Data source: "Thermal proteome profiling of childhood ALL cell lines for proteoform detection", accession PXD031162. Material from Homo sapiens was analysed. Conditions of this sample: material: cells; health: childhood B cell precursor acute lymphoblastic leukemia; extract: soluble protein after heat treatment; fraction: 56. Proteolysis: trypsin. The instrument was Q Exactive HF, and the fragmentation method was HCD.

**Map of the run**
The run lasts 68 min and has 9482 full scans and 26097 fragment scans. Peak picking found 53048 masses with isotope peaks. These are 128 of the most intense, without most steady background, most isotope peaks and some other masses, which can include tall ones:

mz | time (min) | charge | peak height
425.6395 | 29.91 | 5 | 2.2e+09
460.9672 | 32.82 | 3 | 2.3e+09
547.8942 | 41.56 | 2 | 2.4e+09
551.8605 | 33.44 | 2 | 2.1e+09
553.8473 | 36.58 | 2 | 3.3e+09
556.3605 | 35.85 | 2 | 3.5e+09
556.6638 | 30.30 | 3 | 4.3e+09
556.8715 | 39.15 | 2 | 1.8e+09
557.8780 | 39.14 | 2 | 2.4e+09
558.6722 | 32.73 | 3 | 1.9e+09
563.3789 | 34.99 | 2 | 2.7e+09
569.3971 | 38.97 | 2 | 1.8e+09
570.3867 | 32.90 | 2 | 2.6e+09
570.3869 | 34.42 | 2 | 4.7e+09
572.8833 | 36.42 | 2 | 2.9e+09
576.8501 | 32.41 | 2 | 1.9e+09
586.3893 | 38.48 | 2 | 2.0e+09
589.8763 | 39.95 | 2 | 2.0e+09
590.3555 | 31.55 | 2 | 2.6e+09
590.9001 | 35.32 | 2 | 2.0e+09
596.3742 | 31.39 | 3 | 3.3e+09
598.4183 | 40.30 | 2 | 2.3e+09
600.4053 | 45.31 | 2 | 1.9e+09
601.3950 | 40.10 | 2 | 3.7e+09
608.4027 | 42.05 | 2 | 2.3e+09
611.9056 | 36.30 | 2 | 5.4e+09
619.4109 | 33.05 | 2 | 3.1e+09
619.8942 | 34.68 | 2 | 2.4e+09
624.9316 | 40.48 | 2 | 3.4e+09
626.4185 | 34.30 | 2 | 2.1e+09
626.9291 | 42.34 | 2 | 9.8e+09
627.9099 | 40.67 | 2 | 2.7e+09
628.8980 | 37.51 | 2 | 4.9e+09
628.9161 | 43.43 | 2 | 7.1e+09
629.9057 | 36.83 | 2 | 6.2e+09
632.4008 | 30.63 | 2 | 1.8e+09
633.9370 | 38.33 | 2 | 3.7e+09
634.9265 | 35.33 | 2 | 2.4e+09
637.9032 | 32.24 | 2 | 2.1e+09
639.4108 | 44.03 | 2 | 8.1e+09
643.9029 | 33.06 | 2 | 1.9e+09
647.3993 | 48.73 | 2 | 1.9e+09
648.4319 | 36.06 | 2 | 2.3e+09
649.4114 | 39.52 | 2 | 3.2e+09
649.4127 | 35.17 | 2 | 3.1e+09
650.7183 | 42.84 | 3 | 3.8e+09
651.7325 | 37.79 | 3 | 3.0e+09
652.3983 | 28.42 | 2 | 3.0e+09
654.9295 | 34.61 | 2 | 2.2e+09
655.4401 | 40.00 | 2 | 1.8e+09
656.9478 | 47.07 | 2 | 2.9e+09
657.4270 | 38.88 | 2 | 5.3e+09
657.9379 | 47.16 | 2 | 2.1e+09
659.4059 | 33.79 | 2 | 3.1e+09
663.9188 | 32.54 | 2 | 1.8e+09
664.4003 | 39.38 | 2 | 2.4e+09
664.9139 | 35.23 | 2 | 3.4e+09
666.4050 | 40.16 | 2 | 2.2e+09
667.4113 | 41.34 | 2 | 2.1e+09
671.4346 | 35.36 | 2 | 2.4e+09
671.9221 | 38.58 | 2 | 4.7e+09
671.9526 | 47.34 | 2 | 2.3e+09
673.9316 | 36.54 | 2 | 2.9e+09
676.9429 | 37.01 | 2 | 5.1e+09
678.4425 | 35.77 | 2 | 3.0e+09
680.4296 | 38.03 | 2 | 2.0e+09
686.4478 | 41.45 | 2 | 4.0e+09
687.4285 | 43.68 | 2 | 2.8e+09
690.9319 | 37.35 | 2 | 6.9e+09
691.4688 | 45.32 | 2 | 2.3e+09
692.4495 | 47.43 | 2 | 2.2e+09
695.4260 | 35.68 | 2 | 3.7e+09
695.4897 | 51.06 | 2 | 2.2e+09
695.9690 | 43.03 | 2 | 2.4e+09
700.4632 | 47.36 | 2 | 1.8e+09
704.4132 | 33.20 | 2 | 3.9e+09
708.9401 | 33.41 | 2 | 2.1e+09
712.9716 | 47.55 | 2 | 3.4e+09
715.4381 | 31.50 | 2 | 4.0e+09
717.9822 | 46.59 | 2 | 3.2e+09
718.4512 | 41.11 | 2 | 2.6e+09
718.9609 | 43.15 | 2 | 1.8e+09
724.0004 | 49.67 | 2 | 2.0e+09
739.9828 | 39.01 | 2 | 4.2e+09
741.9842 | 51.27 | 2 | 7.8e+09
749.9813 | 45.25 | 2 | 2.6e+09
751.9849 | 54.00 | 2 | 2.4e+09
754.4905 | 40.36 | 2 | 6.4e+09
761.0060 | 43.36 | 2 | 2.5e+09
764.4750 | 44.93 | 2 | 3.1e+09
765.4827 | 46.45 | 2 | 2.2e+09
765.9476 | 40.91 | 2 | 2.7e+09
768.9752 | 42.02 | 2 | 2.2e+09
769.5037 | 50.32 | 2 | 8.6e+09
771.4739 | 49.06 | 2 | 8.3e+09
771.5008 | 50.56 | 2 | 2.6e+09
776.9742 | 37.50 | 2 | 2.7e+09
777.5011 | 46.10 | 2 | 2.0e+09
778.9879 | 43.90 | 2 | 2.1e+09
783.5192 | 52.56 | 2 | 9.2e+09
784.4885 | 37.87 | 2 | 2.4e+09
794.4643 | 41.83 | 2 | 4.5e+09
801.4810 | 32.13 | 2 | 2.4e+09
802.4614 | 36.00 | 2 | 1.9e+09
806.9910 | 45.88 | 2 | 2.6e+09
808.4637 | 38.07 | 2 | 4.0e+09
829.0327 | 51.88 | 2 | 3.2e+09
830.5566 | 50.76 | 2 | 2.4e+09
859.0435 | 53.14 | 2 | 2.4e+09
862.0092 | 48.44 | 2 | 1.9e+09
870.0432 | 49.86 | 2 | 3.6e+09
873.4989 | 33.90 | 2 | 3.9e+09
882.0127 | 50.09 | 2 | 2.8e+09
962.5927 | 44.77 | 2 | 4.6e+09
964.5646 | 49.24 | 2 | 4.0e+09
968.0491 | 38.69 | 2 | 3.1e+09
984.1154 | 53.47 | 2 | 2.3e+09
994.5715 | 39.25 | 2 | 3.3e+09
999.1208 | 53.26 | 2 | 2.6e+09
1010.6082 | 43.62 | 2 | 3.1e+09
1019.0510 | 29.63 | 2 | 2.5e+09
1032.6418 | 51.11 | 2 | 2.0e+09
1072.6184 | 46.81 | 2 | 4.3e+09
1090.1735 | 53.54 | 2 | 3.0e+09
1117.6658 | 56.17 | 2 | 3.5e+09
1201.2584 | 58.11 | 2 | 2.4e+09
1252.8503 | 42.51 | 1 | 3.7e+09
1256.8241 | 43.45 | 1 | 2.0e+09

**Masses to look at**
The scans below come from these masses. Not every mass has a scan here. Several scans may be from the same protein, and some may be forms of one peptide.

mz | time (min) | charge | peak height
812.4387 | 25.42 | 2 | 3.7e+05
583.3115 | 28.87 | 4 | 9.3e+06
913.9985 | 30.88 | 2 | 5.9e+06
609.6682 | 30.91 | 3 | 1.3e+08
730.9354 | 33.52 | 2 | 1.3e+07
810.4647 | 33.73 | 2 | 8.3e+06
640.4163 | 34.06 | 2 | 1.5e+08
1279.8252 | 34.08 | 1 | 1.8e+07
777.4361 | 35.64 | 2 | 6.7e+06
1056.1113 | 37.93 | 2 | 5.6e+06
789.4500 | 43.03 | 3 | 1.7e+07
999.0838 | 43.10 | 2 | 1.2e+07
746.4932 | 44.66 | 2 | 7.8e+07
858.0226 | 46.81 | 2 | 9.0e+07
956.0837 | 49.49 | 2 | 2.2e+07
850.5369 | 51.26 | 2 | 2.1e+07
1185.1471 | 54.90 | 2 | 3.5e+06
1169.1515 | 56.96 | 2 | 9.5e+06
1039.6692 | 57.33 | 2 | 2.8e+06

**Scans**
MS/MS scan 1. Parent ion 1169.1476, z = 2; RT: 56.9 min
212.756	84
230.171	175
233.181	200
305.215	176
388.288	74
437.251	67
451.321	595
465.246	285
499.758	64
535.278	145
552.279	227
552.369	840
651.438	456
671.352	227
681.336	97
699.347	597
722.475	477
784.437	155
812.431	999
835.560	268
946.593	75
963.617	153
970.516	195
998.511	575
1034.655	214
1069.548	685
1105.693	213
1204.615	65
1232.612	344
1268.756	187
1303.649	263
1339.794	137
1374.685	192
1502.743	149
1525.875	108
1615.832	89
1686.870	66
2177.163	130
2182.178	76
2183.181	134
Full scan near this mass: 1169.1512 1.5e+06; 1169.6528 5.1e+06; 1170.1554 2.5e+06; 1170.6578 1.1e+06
Leading candidate: (tmtpro)-C(cam)SFLWAYAAQLAVTK(tmtpro) - 99%
Protein: Putative E3 ubiquitin-protein ligase UBR7 (UBR7, Q8N806)
Ion assignments: 451.32 = y1, 552.37 = y2, 651.44 = y3, 722.48 = y4, 835.56 = y5, 963.62 = y6, 1034.66 = y7, 1105.69 = y8, 1268.76 = y9, 1339.79 = y10, 1525.88 = y11, 465.25 = b1, 552.28 = b2, 699.35 = b3, 812.43 = b4, 998.51 = b5, 1069.55 = b6, 1232.61 = b7, 1303.65 = b8, 1374.69 = b9, 1502.74 = b10, 1615.83 = b11, 1686.87 = b12, 946.59 = y6-NH3, 681.34 = b3-H2O, 437.25 = a1, 671.35 = a3, 784.44 = a4, 970.52 = a5, 1204.62 = a7, 305.22 = intact tag

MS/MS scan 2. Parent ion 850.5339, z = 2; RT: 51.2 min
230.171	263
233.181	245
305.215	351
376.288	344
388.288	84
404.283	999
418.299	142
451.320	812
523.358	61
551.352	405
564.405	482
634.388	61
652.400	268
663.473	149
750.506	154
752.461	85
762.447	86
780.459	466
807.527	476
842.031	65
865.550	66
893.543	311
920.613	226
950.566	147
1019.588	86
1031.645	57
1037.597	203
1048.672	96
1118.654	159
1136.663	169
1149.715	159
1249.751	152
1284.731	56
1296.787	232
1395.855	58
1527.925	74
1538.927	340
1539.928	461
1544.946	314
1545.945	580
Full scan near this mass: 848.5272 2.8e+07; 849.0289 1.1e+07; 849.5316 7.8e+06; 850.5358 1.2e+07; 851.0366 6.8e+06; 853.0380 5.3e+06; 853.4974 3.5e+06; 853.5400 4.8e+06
Leading candidate: (tmtpro)-VFTQLGSVLK(tmtpro) - 99%
Protein: Protein arginine methyltransferase NDUFAF7, mitochondrial (NDUFAF7, Q7L592)
Ion assignments: 451.32 = y1, 564.41 = y2, 663.47 = y3, 750.51 = y4, 807.53 = y5, 920.61 = y6, 1048.67 = y7, 1149.72 = y8, 1296.79 = y9, 404.28 = b1, 551.35 = b2, 652.40 = b3, 780.46 = b4, 893.54 = b5, 950.57 = b6, 1037.60 = b7, 1136.66 = b8, 1249.75 = b9, 1031.65 = y7-NH3, 634.39 = b3-H2O, 762.45 = b4-H2O, 1019.59 = b7-H2O, 1118.65 = b8-H2O, 376.29 = a1, 523.36 = a2, 752.46 = a4, 865.55 = a5, 305.22 = intact tag

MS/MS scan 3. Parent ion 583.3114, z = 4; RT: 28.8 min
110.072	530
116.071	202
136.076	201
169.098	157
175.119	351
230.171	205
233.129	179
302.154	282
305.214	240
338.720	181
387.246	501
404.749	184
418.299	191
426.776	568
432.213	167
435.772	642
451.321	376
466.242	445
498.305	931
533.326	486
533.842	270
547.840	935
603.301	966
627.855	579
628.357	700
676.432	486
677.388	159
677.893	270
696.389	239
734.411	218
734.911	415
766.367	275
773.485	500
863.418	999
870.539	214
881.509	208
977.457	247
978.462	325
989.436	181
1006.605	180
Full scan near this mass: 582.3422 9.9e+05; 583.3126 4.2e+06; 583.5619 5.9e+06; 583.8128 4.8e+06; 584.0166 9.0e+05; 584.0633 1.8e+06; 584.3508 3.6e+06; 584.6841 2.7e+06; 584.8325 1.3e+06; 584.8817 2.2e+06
Leading candidate: (tmtpro)-K(tmtpro)DE(me)VC(cam)VNPYHYQR - 90%
Protein: Mothers against decapentaplegic homolog 2 (SMAD2, Q15796) (or a close relative)
Ion assignments: 175.12 = y1, 466.24 = y3, 603.30 = y4, 302.15 = y4++, 766.37 = y5, 863.42 = y6, 432.21 = y6++, 977.46 = y7, 426.78 = b2++, 498.31 = b3++, 547.84 = b4++, 627.86 = b5++, 677.39 = b6++, 734.41 = b7++, 110.07 = imm(H), 136.08 = imm(Y), 305.21 = intact tag, 628.36 = b5++ iso1

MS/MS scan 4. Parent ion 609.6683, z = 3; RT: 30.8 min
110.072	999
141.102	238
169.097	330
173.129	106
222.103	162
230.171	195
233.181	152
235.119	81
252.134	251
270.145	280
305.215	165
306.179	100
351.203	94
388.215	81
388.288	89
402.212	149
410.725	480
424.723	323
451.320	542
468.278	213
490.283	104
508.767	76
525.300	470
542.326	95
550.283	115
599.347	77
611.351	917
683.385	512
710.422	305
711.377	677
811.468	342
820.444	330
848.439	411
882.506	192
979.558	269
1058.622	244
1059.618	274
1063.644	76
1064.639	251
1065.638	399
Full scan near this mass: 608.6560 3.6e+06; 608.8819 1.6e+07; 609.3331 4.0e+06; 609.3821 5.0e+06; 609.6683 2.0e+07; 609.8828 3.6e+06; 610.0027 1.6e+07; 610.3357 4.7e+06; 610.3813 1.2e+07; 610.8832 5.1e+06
Leading candidate: (tmtpro)-YGWHPATVC(cam)K(tmtpro) - 99%
Protein: Mothers against decapentaplegic homolog 2 (SMAD2, Q15796) (or a close relative)
Ion assignments: 451.32 = y1, 611.35 = y2, 306.18 = y2++, 710.42 = y3, 811.47 = y4, 882.51 = y5, 979.56 = y6, 490.28 = y6++, 468.28 = b1, 525.30 = b2, 711.38 = b3, 848.44 = b4, 424.72 = b4++, 508.77 = b6++, 550.28 = b7-H2O++, 683.39 = a3, 820.44 = a4, 141.10 = int. PA-CO, 169.10 = int. PA, 235.12 = int. HP, 252.13 = int. PAT-H2O, 270.15 = int. PAT, 110.07 = imm(H), 305.22 = intact tag

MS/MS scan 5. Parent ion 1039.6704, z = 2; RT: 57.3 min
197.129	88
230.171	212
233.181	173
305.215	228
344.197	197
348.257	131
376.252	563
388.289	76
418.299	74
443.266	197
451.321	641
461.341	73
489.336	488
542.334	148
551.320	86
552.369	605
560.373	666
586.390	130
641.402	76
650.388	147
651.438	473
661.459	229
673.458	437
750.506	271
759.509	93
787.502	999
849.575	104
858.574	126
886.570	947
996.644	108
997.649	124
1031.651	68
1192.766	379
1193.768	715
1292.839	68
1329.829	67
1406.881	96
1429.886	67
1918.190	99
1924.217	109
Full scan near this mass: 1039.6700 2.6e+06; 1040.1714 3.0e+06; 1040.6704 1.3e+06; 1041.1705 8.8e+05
Leading candidate: (tmtpro)-ALALNVPVFVVVTK(tmtpro) - 99%
Protein: GTP-binding protein 1 (GTPBP1, O00178)
Ion assignments: 451.32 = y1, 552.37 = y2, 651.44 = y3, 750.51 = y4, 849.58 = y5, 996.64 = y6, 1192.77 = y8, 376.25 = b1, 489.34 = b2, 560.37 = b3, 673.46 = b4, 787.50 = b5, 886.57 = b6, 348.26 = a1, 461.34 = a2, 759.51 = a5, 858.57 = a6, 197.13 = int. VP, 344.20 = int. PVF, 443.27 = int. VPVF, 542.33 = int. PVFVV, 641.40 = int. PVFVVV, 305.22 = intact tag, 997.65 = y6 iso1

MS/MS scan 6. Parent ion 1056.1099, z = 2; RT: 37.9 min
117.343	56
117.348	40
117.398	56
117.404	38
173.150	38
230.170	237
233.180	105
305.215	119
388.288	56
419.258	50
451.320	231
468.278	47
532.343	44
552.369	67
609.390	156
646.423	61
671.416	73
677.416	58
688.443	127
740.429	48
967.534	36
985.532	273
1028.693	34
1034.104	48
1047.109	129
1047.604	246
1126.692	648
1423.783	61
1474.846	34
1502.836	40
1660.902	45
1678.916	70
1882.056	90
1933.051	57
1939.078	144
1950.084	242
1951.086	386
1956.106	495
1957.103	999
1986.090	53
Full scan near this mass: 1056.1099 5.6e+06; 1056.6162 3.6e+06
Leading candidate: (tmtpro)-NLRPLLDSGTMGTK(tmtpro) - 99%
Protein: Ubiquitin-like modifier-activating enzyme 6 (UBA6, A0AVT1)
Ion assignments: 451.32 = y1, 552.37 = y2, 609.39 = y3, 740.43 = y4, 985.53 = y7, 1423.78 = y11, 419.26 = b1, 532.34 = b2, 688.44 = b3, 1126.69 = b7, 1502.84 = b11, 1660.90 = b13, 671.42 = b3-NH3, 1474.85 = a11, 1047.11 = parent-H2O++, 1047.60 = parent-NH3++, 305.22 = intact tag

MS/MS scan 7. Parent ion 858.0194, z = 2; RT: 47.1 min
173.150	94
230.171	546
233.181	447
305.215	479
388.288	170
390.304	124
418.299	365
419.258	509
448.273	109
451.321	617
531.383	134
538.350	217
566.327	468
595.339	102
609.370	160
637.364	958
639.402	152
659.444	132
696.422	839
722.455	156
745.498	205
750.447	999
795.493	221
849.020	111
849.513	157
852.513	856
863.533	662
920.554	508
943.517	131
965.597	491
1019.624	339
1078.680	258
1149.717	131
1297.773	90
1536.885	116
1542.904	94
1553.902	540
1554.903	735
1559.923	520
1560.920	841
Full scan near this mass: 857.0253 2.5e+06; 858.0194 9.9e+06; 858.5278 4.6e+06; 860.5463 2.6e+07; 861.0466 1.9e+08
Leading candidate: (tmtpro)-NFALLGVGTSK(tmtpro) - 99%
Protein: Ubiquitin-like modifier-activating enzyme 6 (UBA6, A0AVT1)
Ion assignments: 451.32 = y1, 538.35 = y2, 639.40 = y3, 696.42 = y4, 795.49 = y5, 852.51 = y6, 965.60 = y7, 1078.68 = y8, 1149.72 = y9, 419.26 = b1, 566.33 = b2, 637.36 = b3, 750.45 = b4, 863.53 = b5, 920.55 = b6, 1019.62 = b7, 609.37 = a3, 722.46 = a4, 849.02 = parent-H2O++, 849.51 = parent-NH3++, 305.22 = intact tag

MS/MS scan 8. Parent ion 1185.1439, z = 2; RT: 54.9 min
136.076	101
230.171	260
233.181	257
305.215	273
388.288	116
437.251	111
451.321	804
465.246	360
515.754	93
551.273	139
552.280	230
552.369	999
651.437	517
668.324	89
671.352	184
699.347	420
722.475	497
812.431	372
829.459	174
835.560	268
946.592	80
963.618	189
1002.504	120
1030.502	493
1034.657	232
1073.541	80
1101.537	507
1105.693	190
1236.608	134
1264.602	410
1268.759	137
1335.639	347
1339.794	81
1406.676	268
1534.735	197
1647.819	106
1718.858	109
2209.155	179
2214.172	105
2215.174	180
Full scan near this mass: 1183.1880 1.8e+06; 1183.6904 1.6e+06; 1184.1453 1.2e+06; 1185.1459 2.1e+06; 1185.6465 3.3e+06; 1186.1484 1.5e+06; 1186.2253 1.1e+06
Against scan 1, the neutral mass is about 31.99 Da heavier. Shared peaks include that scan's y3, y4, y5, y6, y7, y8, y9 and y10. Moved by the same mass: that scan's b5 to 1030.50, b6 to 1101.54, b7 to 1264.60, b8 to 1335.64, b9 to 1406.68.
Leading candidate: (tmtpro)-C(cam)SFLW(diox)AYAAQLAVTK(tmtpro) - 90%
Protein: Putative E3 ubiquitin-protein ligase UBR7 (UBR7, Q8N806)
Ion assignments: 451.32 = y1, 552.37 = y2, 651.44 = y3, 722.48 = y4, 835.56 = y5, 963.62 = y6, 1034.66 = y7, 1105.69 = y8, 1268.76 = y9, 1339.79 = y10, 465.25 = b1, 552.28 = b2, 699.35 = b3, 812.43 = b4, 1030.50 = b5, 1101.54 = b6, 1264.60 = b7, 1335.64 = b8, 1406.68 = b9, 1534.74 = b10, 1647.82 = b11, 1718.86 = b12, 946.59 = y6-NH3, 437.25 = a1, 671.35 = a3, 1002.50 = a5, 1073.54 = a6, 1236.61 = a7, 136.08 = imm(Y), 305.22 = intact tag

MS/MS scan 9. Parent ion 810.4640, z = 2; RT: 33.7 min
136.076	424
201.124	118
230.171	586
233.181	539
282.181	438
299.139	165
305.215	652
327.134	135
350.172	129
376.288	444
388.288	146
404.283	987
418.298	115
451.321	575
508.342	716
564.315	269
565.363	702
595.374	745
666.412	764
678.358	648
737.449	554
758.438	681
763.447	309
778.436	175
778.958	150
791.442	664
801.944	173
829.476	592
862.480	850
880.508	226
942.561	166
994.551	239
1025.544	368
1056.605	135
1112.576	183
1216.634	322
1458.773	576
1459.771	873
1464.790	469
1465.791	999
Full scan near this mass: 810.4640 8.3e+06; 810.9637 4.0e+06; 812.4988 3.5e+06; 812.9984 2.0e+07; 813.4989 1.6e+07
Leading candidate: (tmtpro)-VC(cam)NLAYSGK(tmtpro) - 90%
Protein: 26S proteasome non-ATPase regulatory subunit 10 (PSMD10, O75832)
Ion assignments: 451.32 = y1, 508.34 = y2, 595.37 = y3, 758.44 = y4, 829.48 = y5, 942.56 = y6, 1056.61 = y7, 1216.63 = y8, 404.28 = b1, 564.32 = b2, 678.36 = b3, 791.44 = b4, 862.48 = b5, 1025.54 = b6, 1112.58 = b7, 376.29 = a1, 763.45 = a4, 801.94 = parent-NH3++, 136.08 = imm(Y), 305.22 = intact tag

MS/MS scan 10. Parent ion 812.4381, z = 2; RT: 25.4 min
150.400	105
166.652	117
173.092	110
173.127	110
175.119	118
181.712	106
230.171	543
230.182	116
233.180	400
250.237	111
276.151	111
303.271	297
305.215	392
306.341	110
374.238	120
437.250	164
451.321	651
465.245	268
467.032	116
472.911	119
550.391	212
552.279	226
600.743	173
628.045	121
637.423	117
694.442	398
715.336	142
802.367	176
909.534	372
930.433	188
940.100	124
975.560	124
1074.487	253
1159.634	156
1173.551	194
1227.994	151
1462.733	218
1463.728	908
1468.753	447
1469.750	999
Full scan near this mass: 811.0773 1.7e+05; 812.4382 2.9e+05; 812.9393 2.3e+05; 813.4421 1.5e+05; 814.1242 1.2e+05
Leading candidate: (tmtpro)-C(cam)SYSQGSVK(tmtpro) - 99%
Protein: Putative E3 ubiquitin-protein ligase UBR7 (UBR7, Q8N806)
Ion assignments: 451.32 = y1, 550.39 = y2, 637.42 = y3, 694.44 = y4, 909.53 = y6, 1159.63 = y8, 465.25 = b1, 552.28 = b2, 715.34 = b3, 802.37 = b4, 930.43 = b5, 1074.49 = b7, 1173.55 = b8, 437.25 = a1, 305.22 = intact tag

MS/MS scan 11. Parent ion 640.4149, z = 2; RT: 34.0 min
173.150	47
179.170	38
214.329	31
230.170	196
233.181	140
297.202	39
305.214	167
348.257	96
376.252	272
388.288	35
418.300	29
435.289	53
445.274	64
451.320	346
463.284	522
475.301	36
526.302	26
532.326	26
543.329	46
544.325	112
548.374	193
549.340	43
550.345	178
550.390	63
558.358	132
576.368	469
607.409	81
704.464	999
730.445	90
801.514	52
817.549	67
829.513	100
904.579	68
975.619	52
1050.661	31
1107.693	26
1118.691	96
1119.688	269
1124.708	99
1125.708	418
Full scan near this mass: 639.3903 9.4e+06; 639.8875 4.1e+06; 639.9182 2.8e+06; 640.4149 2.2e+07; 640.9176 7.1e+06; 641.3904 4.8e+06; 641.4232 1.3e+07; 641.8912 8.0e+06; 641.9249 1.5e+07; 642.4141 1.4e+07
Leading candidate: (tmtpro)-ASLPGVK(tmtpro) - 99%
Protein: Elongation factor 1-beta (EEF1B2, P24534)
Ion assignments: 451.32 = y1, 550.39 = y2, 607.41 = y3, 704.46 = y4, 817.55 = y5, 904.58 = y6, 376.25 = b1, 463.28 = b2, 576.37 = b3, 730.45 = b5, 829.51 = b6, 445.27 = b2-H2O, 558.36 = b3-H2O, 348.26 = a1, 435.29 = a2, 548.37 = a3, 801.51 = a6, 305.21 = intact tag

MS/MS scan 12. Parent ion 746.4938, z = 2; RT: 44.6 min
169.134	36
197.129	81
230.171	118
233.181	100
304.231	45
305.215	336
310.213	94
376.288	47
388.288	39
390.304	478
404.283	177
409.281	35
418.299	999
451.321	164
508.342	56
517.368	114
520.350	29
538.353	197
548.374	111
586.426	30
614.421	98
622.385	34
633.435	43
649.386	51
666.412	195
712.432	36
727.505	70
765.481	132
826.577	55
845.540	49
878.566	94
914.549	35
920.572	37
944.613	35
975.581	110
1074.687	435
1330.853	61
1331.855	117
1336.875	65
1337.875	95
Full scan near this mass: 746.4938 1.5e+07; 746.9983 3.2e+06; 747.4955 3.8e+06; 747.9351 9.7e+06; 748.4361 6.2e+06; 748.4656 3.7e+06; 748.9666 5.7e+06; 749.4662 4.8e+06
Leading candidate: (tmtpro)-IPVLVQSK(tmtpro) - 99%
Protein: GTP-binding protein 1 (GTPBP1, O00178)
Ion assignments: 451.32 = y1, 538.35 = y2, 666.41 = y3, 765.48 = y4, 878.57 = y5, 1074.69 = y7, 418.30 = b1, 614.42 = b3, 727.51 = b4, 826.58 = b5, 649.39 = y3-NH3, 390.30 = a1, 586.43 = a3, 169.13 = int. PV-CO, 197.13 = int. PV, 310.21 = int. PVL, 409.28 = int. PVLV, 305.22 = intact tag

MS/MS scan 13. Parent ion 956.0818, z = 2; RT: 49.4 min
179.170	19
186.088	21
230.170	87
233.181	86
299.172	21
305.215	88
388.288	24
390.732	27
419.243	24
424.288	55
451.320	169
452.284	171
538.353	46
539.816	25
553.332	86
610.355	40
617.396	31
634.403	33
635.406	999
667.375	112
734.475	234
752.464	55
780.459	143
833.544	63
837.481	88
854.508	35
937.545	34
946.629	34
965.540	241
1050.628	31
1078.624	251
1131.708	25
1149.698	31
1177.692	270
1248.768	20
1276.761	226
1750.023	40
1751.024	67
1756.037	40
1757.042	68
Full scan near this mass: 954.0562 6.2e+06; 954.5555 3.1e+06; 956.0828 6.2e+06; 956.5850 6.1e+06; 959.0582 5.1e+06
Leading candidate: (tmtpro)-FTGGLGQLVVPSK(tmtpro) - 99%
Protein: TSC22 domain family protein 4 (TSC22D4, Q9Y3Q8)
Ion assignments: 451.32 = y1, 538.35 = y2, 635.41 = y3, 734.48 = y4, 833.54 = y5, 946.63 = y6, 1131.71 = y8, 452.28 = b1, 553.33 = b2, 610.36 = b3, 667.38 = b4, 780.46 = b5, 837.48 = b6, 965.54 = b7, 1078.62 = b8, 1177.69 = b9, 1276.76 = b10, 617.40 = y3-H2O, 424.29 = a1, 752.46 = a5, 937.55 = a7, 1050.63 = a8, 1149.70 = a9, 1248.77 = a10, 186.09 = int. GQ, 299.17 = int. LGQ, 305.22 = intact tag

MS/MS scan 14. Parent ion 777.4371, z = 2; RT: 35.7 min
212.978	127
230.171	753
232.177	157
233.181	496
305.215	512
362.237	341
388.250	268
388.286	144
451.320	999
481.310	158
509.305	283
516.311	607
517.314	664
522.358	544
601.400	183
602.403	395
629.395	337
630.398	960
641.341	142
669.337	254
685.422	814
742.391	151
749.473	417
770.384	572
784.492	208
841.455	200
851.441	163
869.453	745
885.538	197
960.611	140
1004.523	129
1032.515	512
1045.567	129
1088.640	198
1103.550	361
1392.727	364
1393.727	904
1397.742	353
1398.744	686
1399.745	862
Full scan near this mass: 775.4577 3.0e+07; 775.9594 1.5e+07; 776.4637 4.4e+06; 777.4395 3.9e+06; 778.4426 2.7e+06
Leading candidate: (tmtpro)-GFC(cam)TVYAK(tmtpro) - 99%
Protein: F-actin-capping protein subunit alpha-1 (CAPZA1, P52907)
Ion assignments: 451.32 = y1, 522.36 = y2, 685.42 = y3, 784.49 = y4, 885.54 = y5, 1045.57 = y6, 362.24 = b1, 509.31 = b2, 669.34 = b3, 770.38 = b4, 869.45 = b5, 1032.52 = b6, 1103.55 = b7, 851.44 = b5-H2O, 481.31 = a2, 641.34 = a3, 742.39 = a4, 841.46 = a5, 1004.52 = a6, 305.22 = intact tag

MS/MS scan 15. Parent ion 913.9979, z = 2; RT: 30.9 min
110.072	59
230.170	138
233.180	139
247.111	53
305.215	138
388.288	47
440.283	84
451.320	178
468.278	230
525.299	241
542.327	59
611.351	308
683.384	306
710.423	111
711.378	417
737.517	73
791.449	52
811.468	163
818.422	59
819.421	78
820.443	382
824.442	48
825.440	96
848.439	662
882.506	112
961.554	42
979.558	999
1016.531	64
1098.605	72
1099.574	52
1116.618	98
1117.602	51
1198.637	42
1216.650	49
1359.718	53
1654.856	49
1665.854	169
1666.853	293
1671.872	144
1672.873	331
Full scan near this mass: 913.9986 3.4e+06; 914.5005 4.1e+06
Same neutral mass as scan 4, at another charge and at about the same time. Recurring here: that scan's b3, b4, y1, y2, y3, y4, y5 and y6.
Leading candidate: (tmtpro)-YGWHPATVC(cam)K(tmtpro) - 99%
Protein: Mothers against decapentaplegic homolog 2 (SMAD2, Q15796) (or a close relative)
Ion assignments: 451.32 = y1, 611.35 = y2, 710.42 = y3, 811.47 = y4, 882.51 = y5, 979.56 = y6, 1116.62 = y7, 1359.72 = y9, 468.28 = b1, 525.30 = b2, 711.38 = b3, 848.44 = b4, 1016.53 = b6, 1216.65 = b8, 961.55 = y6-H2O, 1098.61 = y7-H2O, 1099.57 = b7-H2O, 1198.64 = b8-H2O, 440.28 = a1, 683.38 = a3, 820.44 = a4, 110.07 = imm(H), 305.22 = intact tag

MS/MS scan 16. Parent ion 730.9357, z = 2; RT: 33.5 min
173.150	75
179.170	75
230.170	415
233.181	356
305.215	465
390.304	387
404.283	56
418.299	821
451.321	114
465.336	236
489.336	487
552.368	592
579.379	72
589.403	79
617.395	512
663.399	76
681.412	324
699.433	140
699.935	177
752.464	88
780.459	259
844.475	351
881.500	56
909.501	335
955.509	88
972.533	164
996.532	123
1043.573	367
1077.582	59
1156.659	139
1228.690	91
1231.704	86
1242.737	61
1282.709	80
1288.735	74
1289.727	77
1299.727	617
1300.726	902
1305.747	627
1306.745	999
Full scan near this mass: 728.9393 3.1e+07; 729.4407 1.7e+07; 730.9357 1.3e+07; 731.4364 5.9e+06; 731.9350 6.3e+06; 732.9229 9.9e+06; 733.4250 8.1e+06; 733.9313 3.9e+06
Leading candidate: unassigned

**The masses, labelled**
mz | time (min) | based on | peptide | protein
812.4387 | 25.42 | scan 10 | (tmtpro)-C(cam)SYSQGSVK(tmtpro) | UBR7
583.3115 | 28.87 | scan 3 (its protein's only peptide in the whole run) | (tmtpro)-K(tmtpro)DE(me)VC(cam)VNPYHYQR | SMAD2 (or a close relative) (rests on one peptide)
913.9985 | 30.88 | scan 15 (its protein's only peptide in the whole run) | (tmtpro)-YGWHPATVC(cam)K(tmtpro) | SMAD2 (or a close relative) (rests on one peptide)
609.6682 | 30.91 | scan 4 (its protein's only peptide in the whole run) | (tmtpro)-YGWHPATVC(cam)K(tmtpro) | SMAD2 (or a close relative) (rests on one peptide)
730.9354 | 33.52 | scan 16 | unknown | -
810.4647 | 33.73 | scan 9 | (tmtpro)-VC(cam)NLAYSGK(tmtpro) | PSMD10
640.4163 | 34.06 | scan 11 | (tmtpro)-ASLPGVK(tmtpro) | EEF1B2
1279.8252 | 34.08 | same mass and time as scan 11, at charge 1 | (tmtpro)-ASLPGVK(tmtpro) | EEF1B2
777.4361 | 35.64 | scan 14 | (tmtpro)-GFC(cam)TVYAK(tmtpro) | CAPZA1
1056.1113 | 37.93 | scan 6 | (tmtpro)-NLRPLLDSGTMGTK(tmtpro) | UBA6
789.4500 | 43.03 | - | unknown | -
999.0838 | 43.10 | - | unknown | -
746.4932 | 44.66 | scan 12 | (tmtpro)-IPVLVQSK(tmtpro) | GTPBP1
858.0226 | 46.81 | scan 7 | (tmtpro)-NFALLGVGTSK(tmtpro) | UBA6
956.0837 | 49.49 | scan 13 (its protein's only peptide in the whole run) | (tmtpro)-FTGGLGQLVVPSK(tmtpro) | TSC22D4 (rests on one peptide)
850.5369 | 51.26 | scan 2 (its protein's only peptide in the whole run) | (tmtpro)-VFTQLGSVLK(tmtpro) | NDUFAF7 (rests on one peptide)
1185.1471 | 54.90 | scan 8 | (tmtpro)-C(cam)SFLW(diox)AYAAQLAVTK(tmtpro) | UBR7
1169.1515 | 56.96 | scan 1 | (tmtpro)-C(cam)SFLWAYAAQLAVTK(tmtpro) | UBR7
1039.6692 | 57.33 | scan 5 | (tmtpro)-ALALNVPVFVVVTK(tmtpro) | GTPBP1

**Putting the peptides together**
- Scans 1, 8 and 10: 2 peptides of Putative E3 ubiquitin-protein ligase UBR7 (UBR7, Q8N806). These scans cover residues 46-54 and 189-203 of its 425 residues.
- Scans 3, 4 and 15: 2 peptides of Mothers against decapentaplegic homolog 2 (SMAD2, Q15796). These scans cover residues 157-169 and 366-375 of its 467 residues. Each could also come from a close relative.
- Scans 5 and 12: 2 peptides of GTP-binding protein 1 (GTPBP1, O00178). These scans cover residues 296-309 and 337-344 of its 669 residues.
- Scans 6 and 7: 2 peptides of Ubiquitin-like modifier-activating enzyme 6 (UBA6, A0AVT1). These scans cover residues 478-488 and 584-597 of its 1052 residues.